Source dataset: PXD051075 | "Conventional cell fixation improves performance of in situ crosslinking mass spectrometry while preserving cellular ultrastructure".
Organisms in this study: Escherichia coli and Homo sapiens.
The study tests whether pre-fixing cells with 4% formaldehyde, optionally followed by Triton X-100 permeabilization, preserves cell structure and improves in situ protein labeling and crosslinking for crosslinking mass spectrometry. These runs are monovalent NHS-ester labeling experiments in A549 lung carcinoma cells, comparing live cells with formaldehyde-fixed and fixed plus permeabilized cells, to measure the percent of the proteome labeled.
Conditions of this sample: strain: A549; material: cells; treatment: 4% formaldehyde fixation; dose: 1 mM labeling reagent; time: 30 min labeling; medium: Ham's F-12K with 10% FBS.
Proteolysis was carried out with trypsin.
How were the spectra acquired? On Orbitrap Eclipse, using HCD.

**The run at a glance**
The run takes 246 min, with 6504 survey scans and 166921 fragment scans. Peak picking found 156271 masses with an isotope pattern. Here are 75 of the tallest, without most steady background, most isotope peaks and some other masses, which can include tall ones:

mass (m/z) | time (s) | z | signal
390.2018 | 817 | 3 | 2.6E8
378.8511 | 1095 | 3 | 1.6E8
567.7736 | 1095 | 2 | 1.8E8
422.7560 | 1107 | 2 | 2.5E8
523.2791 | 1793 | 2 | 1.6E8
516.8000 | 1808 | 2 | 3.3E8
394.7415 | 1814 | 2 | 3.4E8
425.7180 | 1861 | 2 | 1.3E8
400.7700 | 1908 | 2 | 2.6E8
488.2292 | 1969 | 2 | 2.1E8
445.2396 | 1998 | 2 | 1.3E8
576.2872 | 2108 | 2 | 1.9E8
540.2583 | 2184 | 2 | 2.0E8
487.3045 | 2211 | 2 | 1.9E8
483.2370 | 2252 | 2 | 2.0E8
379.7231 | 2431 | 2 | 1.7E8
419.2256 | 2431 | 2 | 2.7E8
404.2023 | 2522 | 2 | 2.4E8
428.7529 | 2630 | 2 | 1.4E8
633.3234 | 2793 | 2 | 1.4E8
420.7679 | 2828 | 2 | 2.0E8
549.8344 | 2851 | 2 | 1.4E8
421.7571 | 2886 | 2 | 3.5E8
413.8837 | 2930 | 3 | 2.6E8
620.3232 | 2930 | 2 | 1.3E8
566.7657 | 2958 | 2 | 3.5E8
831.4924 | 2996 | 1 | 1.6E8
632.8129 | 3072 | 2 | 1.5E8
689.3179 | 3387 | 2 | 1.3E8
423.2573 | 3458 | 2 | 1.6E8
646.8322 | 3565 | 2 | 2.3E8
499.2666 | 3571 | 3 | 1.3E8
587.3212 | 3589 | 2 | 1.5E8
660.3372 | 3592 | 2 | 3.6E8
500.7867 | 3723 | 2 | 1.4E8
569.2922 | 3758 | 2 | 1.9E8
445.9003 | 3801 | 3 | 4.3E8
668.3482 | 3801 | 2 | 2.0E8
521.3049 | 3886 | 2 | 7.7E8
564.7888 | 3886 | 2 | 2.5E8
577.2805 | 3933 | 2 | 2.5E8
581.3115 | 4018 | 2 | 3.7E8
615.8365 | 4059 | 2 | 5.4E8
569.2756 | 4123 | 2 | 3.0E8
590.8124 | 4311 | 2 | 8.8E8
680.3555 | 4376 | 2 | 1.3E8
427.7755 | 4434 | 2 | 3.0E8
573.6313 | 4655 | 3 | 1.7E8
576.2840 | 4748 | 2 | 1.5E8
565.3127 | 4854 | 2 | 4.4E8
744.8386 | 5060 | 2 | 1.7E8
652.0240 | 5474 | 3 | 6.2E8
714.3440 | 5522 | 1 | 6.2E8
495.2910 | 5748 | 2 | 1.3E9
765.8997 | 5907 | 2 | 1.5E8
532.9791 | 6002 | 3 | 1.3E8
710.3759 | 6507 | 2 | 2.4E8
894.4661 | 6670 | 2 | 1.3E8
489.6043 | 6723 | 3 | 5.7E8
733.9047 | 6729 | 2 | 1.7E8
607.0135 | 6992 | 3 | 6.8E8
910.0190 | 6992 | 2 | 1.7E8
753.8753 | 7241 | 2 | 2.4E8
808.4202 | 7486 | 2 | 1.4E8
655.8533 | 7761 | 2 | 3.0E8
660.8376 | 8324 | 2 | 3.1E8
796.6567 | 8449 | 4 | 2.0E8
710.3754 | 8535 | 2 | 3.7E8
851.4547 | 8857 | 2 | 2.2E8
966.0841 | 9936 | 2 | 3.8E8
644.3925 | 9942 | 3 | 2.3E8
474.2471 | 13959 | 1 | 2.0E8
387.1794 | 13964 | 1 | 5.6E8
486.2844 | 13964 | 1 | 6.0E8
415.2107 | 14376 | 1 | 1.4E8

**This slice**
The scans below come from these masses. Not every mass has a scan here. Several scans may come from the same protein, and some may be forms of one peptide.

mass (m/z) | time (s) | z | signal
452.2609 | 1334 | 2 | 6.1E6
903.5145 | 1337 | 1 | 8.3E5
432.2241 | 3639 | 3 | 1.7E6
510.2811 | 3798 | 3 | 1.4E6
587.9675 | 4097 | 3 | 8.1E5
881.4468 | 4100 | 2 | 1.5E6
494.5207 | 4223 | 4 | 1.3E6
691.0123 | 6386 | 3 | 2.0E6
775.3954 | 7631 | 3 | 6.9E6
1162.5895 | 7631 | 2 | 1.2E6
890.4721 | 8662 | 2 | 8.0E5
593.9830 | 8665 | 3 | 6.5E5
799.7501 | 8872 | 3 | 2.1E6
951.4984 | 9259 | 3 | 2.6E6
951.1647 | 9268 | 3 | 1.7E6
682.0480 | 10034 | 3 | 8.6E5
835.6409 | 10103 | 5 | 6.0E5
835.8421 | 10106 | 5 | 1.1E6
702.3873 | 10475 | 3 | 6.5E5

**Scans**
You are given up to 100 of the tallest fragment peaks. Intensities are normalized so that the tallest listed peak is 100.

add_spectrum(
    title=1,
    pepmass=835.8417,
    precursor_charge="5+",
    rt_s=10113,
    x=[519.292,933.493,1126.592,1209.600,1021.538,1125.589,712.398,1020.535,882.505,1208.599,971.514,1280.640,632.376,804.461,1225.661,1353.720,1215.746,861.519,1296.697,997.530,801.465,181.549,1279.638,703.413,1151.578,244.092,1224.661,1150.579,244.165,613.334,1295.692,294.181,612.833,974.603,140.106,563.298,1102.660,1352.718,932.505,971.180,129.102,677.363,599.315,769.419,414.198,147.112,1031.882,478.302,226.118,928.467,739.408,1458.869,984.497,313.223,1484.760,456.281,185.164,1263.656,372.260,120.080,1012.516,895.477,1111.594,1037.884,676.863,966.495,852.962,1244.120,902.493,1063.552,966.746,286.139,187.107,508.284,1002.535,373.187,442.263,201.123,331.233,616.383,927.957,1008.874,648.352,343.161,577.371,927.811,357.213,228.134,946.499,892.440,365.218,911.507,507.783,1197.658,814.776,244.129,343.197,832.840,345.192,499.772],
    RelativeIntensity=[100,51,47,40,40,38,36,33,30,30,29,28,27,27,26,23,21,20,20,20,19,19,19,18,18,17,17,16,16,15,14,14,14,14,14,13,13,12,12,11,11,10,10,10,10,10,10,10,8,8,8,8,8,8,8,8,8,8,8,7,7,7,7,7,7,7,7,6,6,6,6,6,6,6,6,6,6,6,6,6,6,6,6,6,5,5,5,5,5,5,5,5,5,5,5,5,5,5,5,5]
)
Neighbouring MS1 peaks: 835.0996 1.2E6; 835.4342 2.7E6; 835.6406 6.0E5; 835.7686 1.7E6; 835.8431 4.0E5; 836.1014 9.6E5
Peak identities: y1-H2O at 129.10 | y1 at 147.11 | y2 at 244.17 | b2 at 313.22 | y3 at 372.26 | b3 at 442.26 | y5 at 616.38 | b19^3+ at 739.41 | y7 at 801.47 | b14^2+ at 852.96 | b15^2+ at 902.49 | b7 at 911.51 | y8 at 932.51 | b25^3+ at 933.49 | b26^3+ at 971.18 | b26^3+ isotope at 971.51 | b27^3+ at 1008.87 | b18-H2O^2+ at 1021.54 | b28^3+ at 1037.88 | y9 at 1063.55 | y10 at 1150.58 | y10 isotope at 1151.58 | y11 at 1263.66
Peptide: K(+56.03)KEIIQDVTLHDLDVANARPQGGQDILSMMGQLMKPK with an M+1 precursor
Certainty: 35%
Also possible: KK(+56.03)EIIQDVTLHDLDVANARPQGGQDILSMMGQLMKPK with an M+1 precursor (5%)
From: RuvB-like 1 (RUVBL1, Q9Y265), if the peptide is right

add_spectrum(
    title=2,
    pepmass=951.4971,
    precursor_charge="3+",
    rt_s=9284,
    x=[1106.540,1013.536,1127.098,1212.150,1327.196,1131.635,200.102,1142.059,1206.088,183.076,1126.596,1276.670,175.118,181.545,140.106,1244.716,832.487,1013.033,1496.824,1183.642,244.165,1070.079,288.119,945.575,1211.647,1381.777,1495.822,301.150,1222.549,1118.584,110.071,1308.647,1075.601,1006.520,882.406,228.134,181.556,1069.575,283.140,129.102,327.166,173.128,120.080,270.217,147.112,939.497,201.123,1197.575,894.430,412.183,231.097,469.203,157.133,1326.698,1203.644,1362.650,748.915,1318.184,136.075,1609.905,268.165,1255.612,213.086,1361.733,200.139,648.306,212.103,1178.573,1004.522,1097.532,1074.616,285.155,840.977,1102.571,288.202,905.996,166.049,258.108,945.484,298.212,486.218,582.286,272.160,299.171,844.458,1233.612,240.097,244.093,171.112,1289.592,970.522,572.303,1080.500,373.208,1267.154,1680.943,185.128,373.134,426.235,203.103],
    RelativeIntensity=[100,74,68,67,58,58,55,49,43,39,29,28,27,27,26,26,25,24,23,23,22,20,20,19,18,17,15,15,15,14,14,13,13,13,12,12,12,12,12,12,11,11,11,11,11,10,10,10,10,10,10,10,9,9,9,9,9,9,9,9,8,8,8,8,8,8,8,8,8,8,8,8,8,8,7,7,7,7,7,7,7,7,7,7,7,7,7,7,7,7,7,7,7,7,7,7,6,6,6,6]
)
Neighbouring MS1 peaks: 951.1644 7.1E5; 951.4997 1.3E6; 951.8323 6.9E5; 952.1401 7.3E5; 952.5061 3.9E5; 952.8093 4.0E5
Peak identities: imm(H) at 110.07 | y1 at 175.12 | b2-NH3 at 183.08 | b2 at 200.10 | internal IGT at 272.16 | b3-H2O at 283.14 | internal GIN at 285.16 | internal TEG at 288.12 | y2 at 288.20 | internal ALN at 299.17 | b3 at 301.15 | b4-H2O at 412.18 | b5-H2O at 469.20 | b6-H2O at 582.29 | y13^2+ at 748.92 | y15^2+ at 840.98 | prec-H2O^3+ at 945.48 | y18-H2O^2+ at 1004.52 | y18^2+ at 1013.54 | y19^2+ at 1070.08 | y10 at 1075.60 | y20-NH3^2+ at 1118.58 | y20^2+ at 1127.10 | y21^2+ at 1183.64 | y22-NH3^2+ at 1203.64 | y22^2+ at 1212.15 | y23^2+ at 1276.67 | y24-H2O^2+ at 1318.18 | y24^2+ at 1327.20 | y13 at 1496.82 | y14 at 1609.91 | y15 at 1680.94
Peptide: AQTEGINISEEALNH(+57.02)LGEIGTKTTLR
Certainty: 40%
Also possible: AQTEGINISEEALNHLGEIGTK(+57.02)TTLR (30%)
From: RuvB-like 1 (RUVBL1, Q9Y265), if the peptide is right

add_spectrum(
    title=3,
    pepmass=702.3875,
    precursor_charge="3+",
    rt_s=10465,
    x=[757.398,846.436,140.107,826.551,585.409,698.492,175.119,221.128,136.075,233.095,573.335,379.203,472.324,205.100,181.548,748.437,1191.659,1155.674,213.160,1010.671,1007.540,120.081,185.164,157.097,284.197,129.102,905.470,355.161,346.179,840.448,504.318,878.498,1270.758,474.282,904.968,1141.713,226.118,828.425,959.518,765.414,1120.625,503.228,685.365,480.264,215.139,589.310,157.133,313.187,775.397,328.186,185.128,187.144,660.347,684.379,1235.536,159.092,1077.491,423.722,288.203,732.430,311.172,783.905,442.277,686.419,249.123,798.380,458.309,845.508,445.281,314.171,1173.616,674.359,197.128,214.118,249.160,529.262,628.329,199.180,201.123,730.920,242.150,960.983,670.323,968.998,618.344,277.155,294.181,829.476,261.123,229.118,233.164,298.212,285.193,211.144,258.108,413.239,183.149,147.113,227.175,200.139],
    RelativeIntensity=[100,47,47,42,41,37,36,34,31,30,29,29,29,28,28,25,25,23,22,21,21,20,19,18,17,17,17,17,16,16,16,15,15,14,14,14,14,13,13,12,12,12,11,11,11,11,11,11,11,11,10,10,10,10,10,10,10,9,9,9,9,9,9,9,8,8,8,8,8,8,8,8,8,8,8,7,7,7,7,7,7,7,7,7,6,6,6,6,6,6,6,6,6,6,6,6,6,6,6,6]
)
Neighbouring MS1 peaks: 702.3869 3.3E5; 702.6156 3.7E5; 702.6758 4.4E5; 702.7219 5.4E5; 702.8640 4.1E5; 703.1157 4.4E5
Peak identities: imm(Y) at 136.08 | y1 at 175.12 | a2 at 205.10 | b2 at 233.10 | y2 at 288.20 | b3 at 346.18 | internal PQE at 355.16 | y3 at 472.32 | y4 at 585.41 | internal PQEMK(+56.03) at 670.32 | y5 at 698.49 | y11^2+ at 748.44 | internal PQEMK(+56.03)Q at 798.38 | y6 at 826.55 | y7 at 1010.67 | y8 at 1141.71 | y9 at 1270.76
Peptide: TMLYTPQEMK(+56.03)QIIK(+56.03)IR
Certainty: 90%
From: RuvB-like 1 (RUVBL1, Q9Y265)

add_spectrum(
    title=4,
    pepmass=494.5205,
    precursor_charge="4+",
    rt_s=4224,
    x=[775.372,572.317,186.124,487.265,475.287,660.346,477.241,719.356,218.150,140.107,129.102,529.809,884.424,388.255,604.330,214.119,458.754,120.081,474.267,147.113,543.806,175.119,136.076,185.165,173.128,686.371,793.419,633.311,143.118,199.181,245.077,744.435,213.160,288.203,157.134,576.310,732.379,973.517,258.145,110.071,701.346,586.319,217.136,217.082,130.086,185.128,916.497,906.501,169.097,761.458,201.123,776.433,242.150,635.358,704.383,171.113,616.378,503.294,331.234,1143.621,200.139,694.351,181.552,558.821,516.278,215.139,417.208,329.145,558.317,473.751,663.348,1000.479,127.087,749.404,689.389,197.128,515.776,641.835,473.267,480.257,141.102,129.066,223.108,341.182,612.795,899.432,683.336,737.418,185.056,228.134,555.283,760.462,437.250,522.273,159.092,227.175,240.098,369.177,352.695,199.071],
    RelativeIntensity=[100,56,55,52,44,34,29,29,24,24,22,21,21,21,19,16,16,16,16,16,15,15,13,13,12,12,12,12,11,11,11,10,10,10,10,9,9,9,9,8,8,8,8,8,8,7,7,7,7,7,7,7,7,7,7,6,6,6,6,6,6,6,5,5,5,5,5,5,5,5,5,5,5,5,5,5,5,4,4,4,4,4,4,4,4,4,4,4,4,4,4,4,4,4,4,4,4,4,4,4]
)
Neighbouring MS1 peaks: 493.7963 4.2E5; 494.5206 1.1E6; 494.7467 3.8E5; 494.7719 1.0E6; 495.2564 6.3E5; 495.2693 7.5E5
Peak identities: imm(H) at 110.07 | y1-H2O at 129.10 | y1-NH3 at 130.09 | y1 at 147.11 | a2 at 157.13 | b2 at 185.13 | y2-H2O at 200.14 | y2-NH3 at 201.12 | y2 at 218.15 | internal GLG at 228.13 | internal GLA at 242.15 | internal SGL at 258.15 | y3 at 331.23 | y4 at 388.26 | b8^2+ at 458.75 | y5 at 475.29 | b9^2+ at 487.27 | b10^2+ at 543.81 | b11^2+ at 572.32 | y6-H2O at 586.32 | y6 at 604.33 | b6 at 633.31 | b13^2+ at 686.37 | y7-H2O at 701.35 | a7 at 704.38 | y7 at 719.36 | b7 at 732.38 | b8 at 916.50 | b9 at 973.52 | b11 at 1143.62
Peptide: IASHSHVK(+56.03)GLGLDESGLAK
Certainty: 90%
From: RuvB-like 1 (RUVBL1, Q9Y265)

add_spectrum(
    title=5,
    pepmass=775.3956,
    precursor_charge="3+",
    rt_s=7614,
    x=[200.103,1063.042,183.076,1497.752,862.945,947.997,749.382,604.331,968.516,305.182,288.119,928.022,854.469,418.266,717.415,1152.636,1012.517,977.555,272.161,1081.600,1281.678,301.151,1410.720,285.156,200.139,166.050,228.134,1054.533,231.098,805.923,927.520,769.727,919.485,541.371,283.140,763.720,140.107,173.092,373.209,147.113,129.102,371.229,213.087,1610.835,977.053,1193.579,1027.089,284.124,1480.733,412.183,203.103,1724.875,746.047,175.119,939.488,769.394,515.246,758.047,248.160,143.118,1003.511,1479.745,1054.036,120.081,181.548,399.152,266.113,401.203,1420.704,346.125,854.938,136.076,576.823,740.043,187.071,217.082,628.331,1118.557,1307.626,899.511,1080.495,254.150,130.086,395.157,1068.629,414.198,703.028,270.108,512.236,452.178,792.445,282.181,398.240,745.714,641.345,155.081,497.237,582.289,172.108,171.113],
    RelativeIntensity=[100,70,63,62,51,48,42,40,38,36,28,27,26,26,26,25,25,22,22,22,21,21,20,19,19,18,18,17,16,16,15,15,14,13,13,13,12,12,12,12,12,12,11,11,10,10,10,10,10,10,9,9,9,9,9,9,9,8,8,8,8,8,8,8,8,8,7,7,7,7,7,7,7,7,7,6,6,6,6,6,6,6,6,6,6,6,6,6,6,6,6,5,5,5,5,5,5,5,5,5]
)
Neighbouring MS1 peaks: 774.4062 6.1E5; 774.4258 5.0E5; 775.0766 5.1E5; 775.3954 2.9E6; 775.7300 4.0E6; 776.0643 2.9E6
Peak identities: y1-H2O at 129.10 | y1-NH3 at 130.09 | internal GI-CO at 143.12 | y1 at 147.11 | internal GI at 171.11 | a2 at 172.11 | b2-NH3 at 183.08 | internal EG at 187.07 | b2 at 200.10 | internal IN-CO at 200.14 | internal TE-CO at 203.10 | internal TE-H2O at 213.09 | internal SE at 217.08 | internal IN at 228.13 | internal TE at 231.10 | y2 at 248.16 | internal IGT-H2O at 254.15 | internal TEG-H2O at 270.11 | internal IGT at 272.16 | b3-H2O at 283.14 | b3-NH3 at 284.12 | internal GIN at 285.16 | internal TEG at 288.12 | b3 at 301.15 | y3 at 305.18 | internal SEE at 346.13 | internal GINI at 398.24 | internal TEGI at 401.20 | b4-H2O at 412.18 | internal EGIN at 414.20 | y4 at 418.27 | y11^2+ at 576.82 | b6-H2O at 582.29 | y6 at 604.33 | y12^2+ at 641.35 | y7 at 717.42 | y14^2+ at 749.38 | prec-H2O^3+ at 769.39 | prec-NH3^3+ at 769.73 | y15^2+ at 805.92 | y8 at 854.47 | y16^2+ at 862.95 | y17^2+ at 919.49 | y18-NH3^2+ at 939.49 | y18^2+ at 948.00 | y9 at 968.52 | y19-H2O^2+ at 1003.51 | y19^2+ at 1012.52 | y20-H2O^2+ at 1054.04 | y20-NH3^2+ at 1054.53 | y20^2+ at 1063.04 | y10 at 1081.60 | y21-NH3^2+ at 1118.56 | y11 at 1152.64 | y12 at 1281.68 | y13 at 1410.72 | y14-H2O at 1479.75 | y14-NH3 at 1480.73 | y14 at 1497.75 | y15 at 1610.84 | y16 at 1724.88
Peptide: AQTEGINISEEALNHLGEIGTK
Certainty: 99%
From: RuvB-like 1 (RUVBL1, Q9Y265)

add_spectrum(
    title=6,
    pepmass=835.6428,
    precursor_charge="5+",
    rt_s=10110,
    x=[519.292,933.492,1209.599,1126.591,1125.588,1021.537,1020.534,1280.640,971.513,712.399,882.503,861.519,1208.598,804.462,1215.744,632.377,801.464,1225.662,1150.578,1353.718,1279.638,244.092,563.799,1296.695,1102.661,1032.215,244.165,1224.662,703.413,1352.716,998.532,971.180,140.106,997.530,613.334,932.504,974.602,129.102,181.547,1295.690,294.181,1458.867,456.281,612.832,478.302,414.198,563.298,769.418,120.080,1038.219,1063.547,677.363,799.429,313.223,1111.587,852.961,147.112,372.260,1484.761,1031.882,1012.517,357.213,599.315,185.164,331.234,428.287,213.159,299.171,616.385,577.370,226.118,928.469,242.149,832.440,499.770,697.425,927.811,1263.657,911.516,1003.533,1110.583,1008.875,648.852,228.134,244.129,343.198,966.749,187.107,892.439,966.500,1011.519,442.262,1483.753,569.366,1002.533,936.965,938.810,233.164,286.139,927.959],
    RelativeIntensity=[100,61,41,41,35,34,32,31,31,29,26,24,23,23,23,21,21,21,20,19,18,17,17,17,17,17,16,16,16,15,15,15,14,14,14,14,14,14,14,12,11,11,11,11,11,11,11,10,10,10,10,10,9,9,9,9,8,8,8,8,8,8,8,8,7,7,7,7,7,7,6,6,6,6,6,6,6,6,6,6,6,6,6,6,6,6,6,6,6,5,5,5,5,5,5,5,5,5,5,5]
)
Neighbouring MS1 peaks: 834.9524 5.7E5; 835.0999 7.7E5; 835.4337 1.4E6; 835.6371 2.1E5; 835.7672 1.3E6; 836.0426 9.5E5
Peak identities: y1-H2O at 129.10 | y1 at 147.11 | y2 at 244.17 | b2 at 313.22 | y3 at 372.26 | b3 at 442.26 | y5 at 616.39 | y7 at 801.46 | b14^2+ at 852.96 | b7 at 911.52 | y8 at 932.50 | b25^3+ at 933.49 | b26^3+ at 971.18 | b26^3+ isotope at 971.51 | b27^3+ at 1008.88 | y9 at 1063.55 | y10 at 1150.58 | y11 at 1263.66
Peptide: K(+56.03)KEIIQDVTLHDLDVANARPQGGQDILSMMGQLMKPK
Certainty: 30%
Also possible: KK(+56.03)EIIQDVTLHDLDVANARPQGGQDILSMMGQLMKPK (10%)
From: RuvB-like 1 (RUVBL1, Q9Y265), if the peptide is right

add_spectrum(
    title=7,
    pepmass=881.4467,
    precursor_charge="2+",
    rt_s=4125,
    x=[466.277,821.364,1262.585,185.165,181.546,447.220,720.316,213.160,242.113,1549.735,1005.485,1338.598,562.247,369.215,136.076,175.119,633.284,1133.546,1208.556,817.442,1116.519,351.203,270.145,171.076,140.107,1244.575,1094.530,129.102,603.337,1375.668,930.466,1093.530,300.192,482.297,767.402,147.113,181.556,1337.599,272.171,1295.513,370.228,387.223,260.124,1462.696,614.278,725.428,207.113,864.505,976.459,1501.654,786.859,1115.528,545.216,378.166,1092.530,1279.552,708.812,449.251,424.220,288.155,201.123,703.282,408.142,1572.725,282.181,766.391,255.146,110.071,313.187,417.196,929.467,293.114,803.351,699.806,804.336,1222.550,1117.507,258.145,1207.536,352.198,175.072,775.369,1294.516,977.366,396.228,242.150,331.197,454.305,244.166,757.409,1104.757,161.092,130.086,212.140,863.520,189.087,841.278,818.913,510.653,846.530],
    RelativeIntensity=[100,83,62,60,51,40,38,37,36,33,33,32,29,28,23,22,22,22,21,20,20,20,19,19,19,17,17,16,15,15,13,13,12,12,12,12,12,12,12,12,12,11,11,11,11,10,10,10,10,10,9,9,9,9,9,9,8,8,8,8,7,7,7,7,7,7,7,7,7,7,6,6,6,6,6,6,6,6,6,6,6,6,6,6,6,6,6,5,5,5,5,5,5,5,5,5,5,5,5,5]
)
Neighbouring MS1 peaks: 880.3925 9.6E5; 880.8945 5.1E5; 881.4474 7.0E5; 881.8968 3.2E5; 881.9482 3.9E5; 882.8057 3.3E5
Peak identities: y1-H2O at 129.10 | y1-NH3 at 130.09 | y1 at 147.11 | internal TS-CO at 161.09 | internal TS-H2O at 171.08 | internal SS at 175.07 | a2 at 185.17 | internal TS at 189.09 | internal IS at 201.12 | b2 at 213.16 | internal TSA-H2O at 242.11 | y2-H2O at 258.15 | internal TSA at 260.12 | internal ISS-H2O at 270.15 | b3-H2O at 282.18 | internal ISS at 288.16 | b3 at 300.19 | internal QK(+56.03) at 313.19 | b4-H2O at 369.22 | b4 at 387.22 | internal SSIE at 417.20 | y4 at 447.22 | b5-H2O at 482.30 | y5-NH3 at 545.22 | y5 at 562.25 | y6 at 633.28 | y7 at 720.32 | b7 at 757.41 | y14^2+ at 775.37 | y8-H2O at 803.35 | y8-NH3 at 804.34 | y8 at 821.36 | y9 at 1005.49 | y10-H2O at 1115.53 | y10-NH3 at 1116.52 | y10 at 1133.55 | y11-H2O at 1244.58 | y11 at 1262.59 | y12 at 1375.67 | y13 at 1462.70 | y14 at 1549.74
Peptide: VISSIEQK(+56.03)TSADGNEK
Certainty: 90%
From: 14-3-3 protein gamma (YWHAG, P61981)

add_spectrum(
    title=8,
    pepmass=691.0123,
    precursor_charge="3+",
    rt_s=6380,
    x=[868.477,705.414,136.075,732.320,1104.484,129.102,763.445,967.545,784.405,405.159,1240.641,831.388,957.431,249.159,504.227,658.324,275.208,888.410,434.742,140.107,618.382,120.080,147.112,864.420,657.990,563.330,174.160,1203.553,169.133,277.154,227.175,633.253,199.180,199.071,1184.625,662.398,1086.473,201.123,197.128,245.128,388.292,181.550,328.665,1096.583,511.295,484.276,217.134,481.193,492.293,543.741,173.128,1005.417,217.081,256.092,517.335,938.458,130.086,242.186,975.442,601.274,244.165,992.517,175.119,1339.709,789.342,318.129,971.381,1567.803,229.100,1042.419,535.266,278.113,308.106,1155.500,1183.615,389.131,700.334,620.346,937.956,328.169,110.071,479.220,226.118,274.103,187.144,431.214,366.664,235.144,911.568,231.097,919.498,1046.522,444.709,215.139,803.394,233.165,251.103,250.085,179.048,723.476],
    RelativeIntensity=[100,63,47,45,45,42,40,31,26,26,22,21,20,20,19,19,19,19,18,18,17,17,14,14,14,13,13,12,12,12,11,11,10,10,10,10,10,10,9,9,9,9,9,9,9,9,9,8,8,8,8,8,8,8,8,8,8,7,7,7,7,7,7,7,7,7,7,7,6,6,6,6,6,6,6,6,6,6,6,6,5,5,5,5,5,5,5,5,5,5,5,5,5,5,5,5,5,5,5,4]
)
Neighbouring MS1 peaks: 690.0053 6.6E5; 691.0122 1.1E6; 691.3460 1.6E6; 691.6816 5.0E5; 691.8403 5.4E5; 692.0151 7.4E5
Peak identities: imm(F) at 120.08 | y1-H2O at 129.10 | y1-NH3 at 130.09 | imm(Y) at 136.08 | y1 at 147.11 | a2 at 169.13 | b2 at 197.13 | internal SE-H2O at 199.07 | internal SE at 217.08 | internal PF-CO at 217.13 | internal PM at 229.10 | internal TE at 231.10 | internal IK at 242.19 | internal PF at 245.13 | internal YS at 251.10 | internal GSE-H2O at 256.09 | internal GSE at 274.10 | y2 at 275.21 | internal FC(+57.02) at 308.11 | internal STE at 318.13 | internal PMV at 328.17 | y3 at 388.29 | internal C(+57.02)PM at 389.13 | internal PFC(+57.02) at 405.16 | internal STEI at 431.21 | y7^2+ at 434.74 | internal YSTE at 481.19 | y8^2+ at 484.28 | b4 at 504.23 | y4 at 517.34 | b5 at 601.27 | y5 at 618.38 | internal PFC(+57.02)PM at 633.25 | y17^3+ at 657.99 | y17^3+ isotope at 658.32 | y6 at 705.41 | b6 at 732.32 | y14^2+ at 784.41 | a7 at 803.39 | b7 at 831.39 | y15^2+ at 864.42 | y7 at 868.48 | b8 at 888.41 | y16^2+ at 937.96 | y16^2+ isotope at 938.46 | b9-H2O at 957.43 | y8 at 967.55 | b9 at 975.44 | b10-H2O at 1086.47 | y9 at 1096.58 | b10 at 1104.48 | y10 at 1183.62 | b11 at 1203.55 | y11 at 1240.64 | y12 at 1339.71 | y14 at 1567.80
Peptide: VPFC(+57.02)PMVGSEVYSTEIKK
Certainty: 80%
Also possible: PVFC(+57.02)PMVGSEVYSTEIKK (20%)
From: RuvB-like 1 (RUVBL1, Q9Y265), if the peptide is right

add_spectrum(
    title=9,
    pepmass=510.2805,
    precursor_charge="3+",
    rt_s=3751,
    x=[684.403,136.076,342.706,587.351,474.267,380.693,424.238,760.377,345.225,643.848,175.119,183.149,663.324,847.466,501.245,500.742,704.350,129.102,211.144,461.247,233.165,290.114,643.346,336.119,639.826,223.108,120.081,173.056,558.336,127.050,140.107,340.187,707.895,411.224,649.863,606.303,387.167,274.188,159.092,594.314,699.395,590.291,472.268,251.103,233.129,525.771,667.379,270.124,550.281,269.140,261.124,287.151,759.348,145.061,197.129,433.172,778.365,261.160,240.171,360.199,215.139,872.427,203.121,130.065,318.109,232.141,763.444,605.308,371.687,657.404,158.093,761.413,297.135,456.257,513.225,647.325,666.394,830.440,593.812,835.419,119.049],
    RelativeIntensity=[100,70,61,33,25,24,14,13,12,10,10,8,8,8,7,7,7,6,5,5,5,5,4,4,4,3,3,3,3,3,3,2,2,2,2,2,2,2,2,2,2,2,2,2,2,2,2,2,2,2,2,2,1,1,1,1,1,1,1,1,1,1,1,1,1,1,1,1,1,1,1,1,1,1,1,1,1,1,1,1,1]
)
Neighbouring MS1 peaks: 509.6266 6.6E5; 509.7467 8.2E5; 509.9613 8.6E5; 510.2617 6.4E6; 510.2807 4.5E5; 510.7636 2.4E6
Peak identities: y1-NH3 at 158.09 | y1 at 175.12 | a2 at 203.12 | b9^2+ at 550.28 | y4 at 558.34 | y10^2+ at 649.86 | y5 at 657.40 | y11^2+ at 699.40 | b6 at 759.35 | b7 at 872.43
Peptide: MVDREQLVQK(+56.03)AR
Certainty: 35%
From: 14-3-3 protein gamma (YWHAG, P61981), if the peptide is right

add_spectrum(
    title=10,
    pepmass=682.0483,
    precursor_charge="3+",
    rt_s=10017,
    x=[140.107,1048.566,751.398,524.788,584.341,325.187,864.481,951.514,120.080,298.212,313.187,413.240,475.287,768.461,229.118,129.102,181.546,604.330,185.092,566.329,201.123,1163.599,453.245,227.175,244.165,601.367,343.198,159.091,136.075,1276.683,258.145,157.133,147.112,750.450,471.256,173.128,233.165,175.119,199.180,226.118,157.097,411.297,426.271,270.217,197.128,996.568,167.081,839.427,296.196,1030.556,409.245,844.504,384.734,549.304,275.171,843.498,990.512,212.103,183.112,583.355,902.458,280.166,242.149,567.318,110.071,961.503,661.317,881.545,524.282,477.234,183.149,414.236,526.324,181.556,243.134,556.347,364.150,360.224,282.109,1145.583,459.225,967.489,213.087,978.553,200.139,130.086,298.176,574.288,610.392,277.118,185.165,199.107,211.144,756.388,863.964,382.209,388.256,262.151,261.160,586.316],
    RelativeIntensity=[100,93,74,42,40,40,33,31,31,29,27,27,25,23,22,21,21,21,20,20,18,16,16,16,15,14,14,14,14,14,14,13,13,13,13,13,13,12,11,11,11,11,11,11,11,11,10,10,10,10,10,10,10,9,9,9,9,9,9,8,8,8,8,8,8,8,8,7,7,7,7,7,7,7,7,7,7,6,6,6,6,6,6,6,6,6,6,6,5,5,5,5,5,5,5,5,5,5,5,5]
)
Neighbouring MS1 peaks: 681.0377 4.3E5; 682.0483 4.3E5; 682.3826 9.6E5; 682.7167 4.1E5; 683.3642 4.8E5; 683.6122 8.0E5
Peak identities: imm(F) at 120.08 | y1-H2O at 129.10 | y1-NH3 at 130.09 | y1 at 147.11 | internal PS-CO at 157.10 | internal PS-H2O at 167.08 | internal SI-CO at 173.13 | internal SI-H2O at 183.11 | internal PS at 185.09 | internal SI at 201.12 | internal DP at 213.09 | internal LD at 229.12 | internal IF-CO at 233.17 | internal QL at 242.15 | y2-NH3 at 258.15 | internal IF at 261.16 | internal LK(+56.03)-CO at 270.22 | y2 at 275.17 | internal FE at 277.12 | internal PSI-H2O at 280.17 | internal PSI at 298.18 | internal LK(+56.03) at 298.21 | internal K(+56.03)Q at 313.19 | b3-H2O at 325.19 | b3 at 343.20 | internal FES at 364.15 | b6^2+ at 384.73 | y3 at 388.26 | internal LK(+56.03)L at 411.30 | internal K(+56.03)LD at 413.24 | internal TK(+56.03)Q at 414.24 | internal K(+56.03)QL at 426.27 | b4-H2O at 453.25 | b4 at 471.26 | y4 at 475.29 | internal SIFE at 477.23 | y9^2+ at 524.79 | internal LK(+56.03)LD at 526.32 | a5 at 556.35 | b5-H2O at 566.33 | b5-NH3 at 567.32 | internal PSIFE at 574.29 | b5 at 584.34 | y5-H2O at 586.32 | y5 at 604.33 | internal K(+56.03)QLK(+56.03) at 610.39 | internal PSIFES at 661.32 | b6-H2O at 750.45 | y6 at 751.40 | b6 at 768.46 | y7 at 864.48 | b7 at 881.55 | y8 at 951.51 | b8-H2O at 978.55 | b8 at 996.57 | y9-H2O at 1030.56 | y9 at 1048.57 | y10-H2O at 1145.58 | y10 at 1163.60 | y11 at 1276.68
Peptide: GTK(+56.03)QLK(+56.03)LDPSIFESLQK
Certainty: 90%
From: RuvB-like 1 (RUVBL1, Q9Y265)

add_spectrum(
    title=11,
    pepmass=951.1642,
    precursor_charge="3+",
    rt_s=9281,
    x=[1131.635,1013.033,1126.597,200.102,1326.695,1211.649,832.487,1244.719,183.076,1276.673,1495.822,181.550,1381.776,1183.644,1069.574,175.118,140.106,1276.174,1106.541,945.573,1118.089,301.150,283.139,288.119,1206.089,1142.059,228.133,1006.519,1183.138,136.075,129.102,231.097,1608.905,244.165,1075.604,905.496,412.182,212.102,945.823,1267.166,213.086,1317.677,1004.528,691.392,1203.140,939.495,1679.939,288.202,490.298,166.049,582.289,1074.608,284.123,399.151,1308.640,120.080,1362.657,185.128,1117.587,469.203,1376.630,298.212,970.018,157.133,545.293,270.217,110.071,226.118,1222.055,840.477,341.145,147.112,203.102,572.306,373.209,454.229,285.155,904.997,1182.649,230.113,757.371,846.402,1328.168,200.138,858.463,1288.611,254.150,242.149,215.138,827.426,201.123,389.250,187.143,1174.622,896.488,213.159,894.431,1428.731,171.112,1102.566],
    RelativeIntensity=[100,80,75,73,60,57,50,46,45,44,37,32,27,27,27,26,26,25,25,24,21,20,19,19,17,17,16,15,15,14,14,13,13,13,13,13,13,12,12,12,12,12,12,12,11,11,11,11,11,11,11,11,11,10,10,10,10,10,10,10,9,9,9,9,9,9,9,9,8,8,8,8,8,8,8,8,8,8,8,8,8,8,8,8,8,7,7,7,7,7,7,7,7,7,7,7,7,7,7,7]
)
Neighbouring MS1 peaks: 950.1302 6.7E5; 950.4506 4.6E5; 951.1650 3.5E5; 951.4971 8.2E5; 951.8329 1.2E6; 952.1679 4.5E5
Against scan 5, this peptide measures about 527.31 Da heavier. Recurring here: scan 5's b2 and b3. Shifted by that mass: that scan's y3 to 832.49 (y7 here), y4 to 945.57 (y8 here), y6 to 1131.64 (y10 here), y7 to 1244.72 (y11 here), y8 to 1381.78 (y12 here).
Peak identities: imm(H) at 110.07 | internal AL-CO at 157.13 | internal GI at 171.11 | y1 at 175.12 | b2-NH3 at 183.08 | internal AL at 185.13 | internal TL-CO at 187.14 | b2 at 200.10 | internal IN-CO at 200.14 | internal IS at 201.12 | internal TT at 203.10 | internal QT-H2O at 212.10 | internal TE-H2O at 213.09 | internal TL at 215.14 | internal IN at 228.13 | internal QT at 230.11 | internal TE at 231.10 | b3-H2O at 283.14 | b3-NH3 at 284.12 | internal GIN at 285.16 | internal TEG at 288.12 | y2 at 288.20 | b3 at 301.15 | y3 at 389.25 | b4-H2O at 412.18 | b5-H2O at 469.20 | y4 at 490.30 | b6-H2O at 582.29 | y12^2+ at 691.39 | b8 at 827.43 | y7 at 832.49 | y15^2+ at 840.48 | y16-NH3^2+ at 896.49 | y16^2+ at 905.00 | y16^2+ isotope at 905.50 | y8 at 945.57 | y18-NH3^2+ at 1004.53 | y18^2+ at 1013.03 | y19^2+ at 1069.57 | y9 at 1074.61 | y9 isotope at 1075.60 | y20-H2O^2+ at 1117.59 | y20-NH3^2+ at 1118.09 | y20^2+ at 1126.60 | y10 at 1131.64 | y21-NH3^2+ at 1174.62 | y21^2+ at 1183.14 | y21^2+ isotope at 1183.64 | y22-NH3^2+ at 1203.14 | y22^2+ at 1211.65 | y11 at 1244.72 | y23-H2O^2+ at 1267.17 | y23^2+ at 1276.17 | y23^2+ isotope at 1276.67 | y24-H2O^2+ at 1317.68 | y24^2+ at 1326.70 | y12 at 1381.78 | y13 at 1495.82 | y14 at 1608.91 | y15 at 1679.94
Peptide: AQTEGINISEEALNHLGEIGTK(+56.03)TTLR
Certainty: 75%
From: RuvB-like 1 (RUVBL1, Q9Y265), if the peptide is right

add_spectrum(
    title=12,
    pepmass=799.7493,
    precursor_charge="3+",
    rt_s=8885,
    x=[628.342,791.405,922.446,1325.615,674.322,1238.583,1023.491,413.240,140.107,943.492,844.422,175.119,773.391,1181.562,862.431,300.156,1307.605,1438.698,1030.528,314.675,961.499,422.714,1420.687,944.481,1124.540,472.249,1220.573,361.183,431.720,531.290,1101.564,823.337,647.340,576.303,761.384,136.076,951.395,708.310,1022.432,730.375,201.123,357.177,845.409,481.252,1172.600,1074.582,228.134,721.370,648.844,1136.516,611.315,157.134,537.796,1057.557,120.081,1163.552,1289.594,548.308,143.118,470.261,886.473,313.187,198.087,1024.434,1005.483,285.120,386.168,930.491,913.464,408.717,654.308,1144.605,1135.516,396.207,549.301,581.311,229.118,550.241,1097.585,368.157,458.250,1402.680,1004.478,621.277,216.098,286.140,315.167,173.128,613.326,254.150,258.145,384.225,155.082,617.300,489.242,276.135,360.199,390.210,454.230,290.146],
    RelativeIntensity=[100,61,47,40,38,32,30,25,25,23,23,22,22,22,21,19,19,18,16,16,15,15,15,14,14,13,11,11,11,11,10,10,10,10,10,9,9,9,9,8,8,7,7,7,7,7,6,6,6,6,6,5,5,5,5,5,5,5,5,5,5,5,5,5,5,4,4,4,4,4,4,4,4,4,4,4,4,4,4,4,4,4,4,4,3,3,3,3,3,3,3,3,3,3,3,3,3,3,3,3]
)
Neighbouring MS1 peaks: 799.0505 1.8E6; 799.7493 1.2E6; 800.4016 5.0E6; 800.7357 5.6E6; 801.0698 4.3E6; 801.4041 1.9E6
Peak identities: a2 at 143.12 | y1 at 175.12 | b3 at 228.13 | y3 at 360.20 | y9^2+ at 472.25 | y4 at 489.24 | b11^2+ at 549.30 | b12^2+ at 613.33 | y5 at 617.30 | b13^2+ at 648.84 | b7-H2O at 654.31 | y6 at 674.32 | y7 at 773.39 | y8 at 886.47 | b10 at 913.46 | y9 at 943.49 | y10 at 1030.53 | b11 at 1097.59 | y11 at 1101.56 | y12 at 1172.60
Peptide: GLGLDESGLAK(+56.03)QAASGLVGQENAR
Certainty: 90%
From: RuvB-like 1 (RUVBL1, Q9Y265)

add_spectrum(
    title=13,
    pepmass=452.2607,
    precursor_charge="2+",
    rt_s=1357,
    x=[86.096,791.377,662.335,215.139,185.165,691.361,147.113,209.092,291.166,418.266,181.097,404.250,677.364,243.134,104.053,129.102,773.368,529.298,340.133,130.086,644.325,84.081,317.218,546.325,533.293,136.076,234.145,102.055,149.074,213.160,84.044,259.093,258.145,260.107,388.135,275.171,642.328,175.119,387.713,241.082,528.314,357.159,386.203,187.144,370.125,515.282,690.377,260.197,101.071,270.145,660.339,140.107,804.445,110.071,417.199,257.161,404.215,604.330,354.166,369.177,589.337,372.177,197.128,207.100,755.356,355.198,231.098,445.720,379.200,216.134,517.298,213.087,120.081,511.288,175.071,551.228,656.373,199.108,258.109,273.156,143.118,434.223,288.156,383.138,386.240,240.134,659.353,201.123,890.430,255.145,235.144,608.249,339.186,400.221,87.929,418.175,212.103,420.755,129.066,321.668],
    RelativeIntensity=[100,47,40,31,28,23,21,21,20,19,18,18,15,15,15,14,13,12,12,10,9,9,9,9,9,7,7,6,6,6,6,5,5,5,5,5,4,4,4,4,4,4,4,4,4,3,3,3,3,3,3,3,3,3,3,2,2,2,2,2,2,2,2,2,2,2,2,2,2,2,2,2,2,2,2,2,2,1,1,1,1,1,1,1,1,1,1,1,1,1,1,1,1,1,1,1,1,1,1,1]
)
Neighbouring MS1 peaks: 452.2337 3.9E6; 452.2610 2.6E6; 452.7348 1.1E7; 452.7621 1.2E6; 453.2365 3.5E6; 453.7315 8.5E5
Compared with scan 7, the neutral mass is about 858.37 Da lighter. Recurring here: scan 7's b2 and y1. Shifted by that mass: scan 7's y10 to 275.17 (y2 here), y11 to 404.22 (y3 here), y12 to 517.30 (y4 here), y13 to 604.33 (y5 here), y14 to 691.36 (y6 here).
Peak identities: imm(E-H2O) at 84.04 | imm(K-NH3) at 84.08 | imm(L/I) at 86.10 | imm(Q) at 101.07 | imm(E) at 102.06 | y1-H2O at 129.10 | y1-NH3 at 130.09 | y1 at 147.11 | a2 at 185.17 | b2 at 213.16 | y2-H2O at 257.16 | y2-NH3 at 258.15 | internal ISS-H2O at 270.15 | y2 at 275.17 | internal ISS at 288.16 | y3-H2O at 386.20 | y3 at 404.22 | internal SSIE at 417.20 | y4 at 517.30 | y5 at 604.33 | y6 at 691.36 | y7 at 804.45
Peptide: VISSIEQK
Certainty: 95%
From: 14-3-3 protein gamma (YWHAG, P61981) (or a close relative)

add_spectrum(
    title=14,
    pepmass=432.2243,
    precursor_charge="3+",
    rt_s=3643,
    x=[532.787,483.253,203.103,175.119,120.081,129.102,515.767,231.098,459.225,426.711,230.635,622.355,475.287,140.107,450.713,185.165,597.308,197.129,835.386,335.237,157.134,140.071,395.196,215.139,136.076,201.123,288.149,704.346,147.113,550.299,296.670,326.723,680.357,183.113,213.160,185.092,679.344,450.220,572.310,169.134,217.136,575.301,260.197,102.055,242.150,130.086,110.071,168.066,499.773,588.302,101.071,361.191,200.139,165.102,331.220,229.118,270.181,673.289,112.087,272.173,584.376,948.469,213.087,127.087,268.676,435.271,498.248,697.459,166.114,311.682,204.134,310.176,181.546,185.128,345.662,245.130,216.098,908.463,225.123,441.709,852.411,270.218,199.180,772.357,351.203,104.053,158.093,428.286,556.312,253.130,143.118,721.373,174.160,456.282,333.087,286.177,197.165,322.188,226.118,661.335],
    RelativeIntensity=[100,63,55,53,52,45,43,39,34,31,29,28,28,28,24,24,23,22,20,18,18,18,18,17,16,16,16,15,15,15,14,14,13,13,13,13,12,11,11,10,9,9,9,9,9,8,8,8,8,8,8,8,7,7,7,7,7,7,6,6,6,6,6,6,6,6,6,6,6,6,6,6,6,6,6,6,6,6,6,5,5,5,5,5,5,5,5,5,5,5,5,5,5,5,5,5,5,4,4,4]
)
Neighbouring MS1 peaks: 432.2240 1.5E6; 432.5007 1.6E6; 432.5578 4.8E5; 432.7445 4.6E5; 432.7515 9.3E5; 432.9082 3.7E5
Peak identities: imm(E) at 102.06 | imm(M) at 104.05 | imm(R-NH3) at 112.09 | imm(F) at 120.08 | y1-NH3 at 158.09 | y2^2+ at 166.11 | y1 at 175.12 | a2 at 203.10 | b2-H2O at 213.09 | b2 at 231.10 | y4^2+ at 296.67 | y2 at 331.22 | y5^2+ at 361.19 | y6^2+ at 426.71 | y7^2+ at 483.25 | y8^2+ at 532.79 | y4-NH3 at 575.30 | y9-H2O^2+ at 588.30 | y9^2+ at 597.31 | y5-NH3 at 704.35 | y5 at 721.37 | y6-NH3 at 835.39 | y6 at 852.41 | y7-NH3 at 948.47
Peptide: TEVLMENFRR
Certainty: 99%
From: RuvB-like 1 (RUVBL1, Q9Y265)

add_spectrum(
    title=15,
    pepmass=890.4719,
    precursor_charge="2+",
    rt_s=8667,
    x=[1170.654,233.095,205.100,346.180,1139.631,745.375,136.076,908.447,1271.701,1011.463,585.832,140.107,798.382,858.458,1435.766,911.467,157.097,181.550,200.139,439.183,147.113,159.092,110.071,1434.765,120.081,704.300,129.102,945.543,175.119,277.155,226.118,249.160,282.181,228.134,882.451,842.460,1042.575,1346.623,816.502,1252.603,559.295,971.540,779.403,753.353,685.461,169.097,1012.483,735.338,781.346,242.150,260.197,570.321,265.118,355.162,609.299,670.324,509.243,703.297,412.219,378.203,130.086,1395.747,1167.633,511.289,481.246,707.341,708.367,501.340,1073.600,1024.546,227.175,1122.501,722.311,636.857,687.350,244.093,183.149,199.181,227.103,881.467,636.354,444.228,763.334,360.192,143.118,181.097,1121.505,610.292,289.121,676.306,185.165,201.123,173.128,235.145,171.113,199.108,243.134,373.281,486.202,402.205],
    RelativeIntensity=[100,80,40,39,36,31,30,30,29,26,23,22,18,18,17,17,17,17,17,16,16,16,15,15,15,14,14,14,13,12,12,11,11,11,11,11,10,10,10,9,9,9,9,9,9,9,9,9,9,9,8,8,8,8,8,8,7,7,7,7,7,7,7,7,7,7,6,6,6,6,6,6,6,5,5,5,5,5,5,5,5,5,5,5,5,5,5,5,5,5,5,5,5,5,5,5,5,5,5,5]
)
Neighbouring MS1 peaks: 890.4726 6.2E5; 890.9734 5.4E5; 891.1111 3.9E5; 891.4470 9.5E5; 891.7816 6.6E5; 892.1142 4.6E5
Relative to scan 3, the neutral mass is about 325.21 Da lighter. Recurring here: scan 3's b2 and b3. Shifted by that mass: that scan's y3 to 147.11 (y1 here), y4 to 260.20 (y2 here), y5 to 373.28 (y3 here), y6 to 501.34 (y4 here), y7 to 685.46 (y5 here).
Peak identities: y1-H2O at 129.10 | y1-NH3 at 130.09 | imm(Y) at 136.08 | y1 at 147.11 | a2 at 205.10 | b2 at 233.10 | y2 at 260.20 | b3 at 346.18 | internal PQE at 355.16 | internal LYT-H2O at 360.19 | y3 at 373.28 | internal LYT at 378.20 | internal MK(+56.03)Q at 444.23 | a4 at 481.25 | internal PQEM at 486.20 | y4 at 501.34 | b4 at 509.24 | y9^2+ at 585.83 | b5 at 610.29 | y10^2+ at 636.35 | y10^2+ isotope at 636.86 | internal PQEMK(+56.03) at 670.32 | y5 at 685.46 | b6 at 707.34 | internal PQEMK(+56.03)Q at 798.38 | y6 at 816.50 | prec-H2O^2+ at 881.47 | y7 at 945.54 | y8 at 1073.60 | y9 at 1170.65 | y10 at 1271.70 | y11 at 1434.77 | y11 isotope at 1435.77
Peptide: TMLYTPQEMK(+56.03)QIIK
Certainty: 90%
From: RuvB-like 1 (RUVBL1, Q9Y265)

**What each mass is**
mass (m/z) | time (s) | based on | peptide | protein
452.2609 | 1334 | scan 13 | VISSIEQK | YWHAG (or a close relative)
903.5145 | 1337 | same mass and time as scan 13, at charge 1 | VISSIEQK | YWHAG (or a close relative)
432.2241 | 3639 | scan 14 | TEVLMENFRR | RUVBL1
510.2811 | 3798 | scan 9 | MVDREQLVQK(+56.03)AR (only a guess) | YWHAG, if the peptide is right
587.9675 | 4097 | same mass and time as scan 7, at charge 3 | VISSIEQK(+56.03)TSADGNEK | YWHAG
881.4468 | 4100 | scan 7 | VISSIEQK(+56.03)TSADGNEK | YWHAG
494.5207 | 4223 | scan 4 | IASHSHVK(+56.03)GLGLDESGLAK | RUVBL1
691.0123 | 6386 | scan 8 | VPFC(+57.02)PMVGSEVYSTEIKK (uncertain) | RUVBL1, if the peptide is right
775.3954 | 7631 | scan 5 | AQTEGINISEEALNHLGEIGTK | RUVBL1
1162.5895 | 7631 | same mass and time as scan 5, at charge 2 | AQTEGINISEEALNHLGEIGTK | RUVBL1
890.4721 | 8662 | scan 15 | TMLYTPQEMK(+56.03)QIIK | RUVBL1
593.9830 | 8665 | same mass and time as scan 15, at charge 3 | TMLYTPQEMK(+56.03)QIIK | RUVBL1
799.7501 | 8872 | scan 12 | GLGLDESGLAK(+56.03)QAASGLVGQENAR | RUVBL1
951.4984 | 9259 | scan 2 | AQTEGINISEEALNH(+57.02)LGEIGTKTTLR (only a guess) | RUVBL1, if the peptide is right
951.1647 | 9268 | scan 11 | AQTEGINISEEALNHLGEIGTK(+56.03)TTLR (uncertain) | RUVBL1, if the peptide is right
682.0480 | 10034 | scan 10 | GTK(+56.03)QLK(+56.03)LDPSIFESLQK | RUVBL1
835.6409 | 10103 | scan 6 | K(+56.03)KEIIQDVTLHDLDVANARPQGGQDILSMMGQLMKPK (only a guess) | RUVBL1, if the peptide is right
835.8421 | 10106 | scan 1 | K(+56.03)KEIIQDVTLHDLDVANARPQGGQDILSMMGQLMKPK with an M+1 precursor (only a guess) | RUVBL1, if the peptide is right
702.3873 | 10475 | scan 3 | TMLYTPQEMK(+56.03)QIIK(+56.03)IR | RUVBL1

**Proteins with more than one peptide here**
- Scans 3, 4, 5, 10, 12, 14 and 15: 7 peptides of RuvB-like 1 (RUVBL1, Q9Y265). These scans cover residues 15-46, 109-118, 166-182 and 363-400 of its 456 residues. Scans 1, 2, 6, 8 and 11 may belong here too.
- Scans 7 and 13: 2 peptides of 14-3-3 protein gamma (YWHAG, P61981). These scans cover residues 62-77 of its 247 residues. 1 of the peptides could also come from a close relative. Scan 9 may belong here too.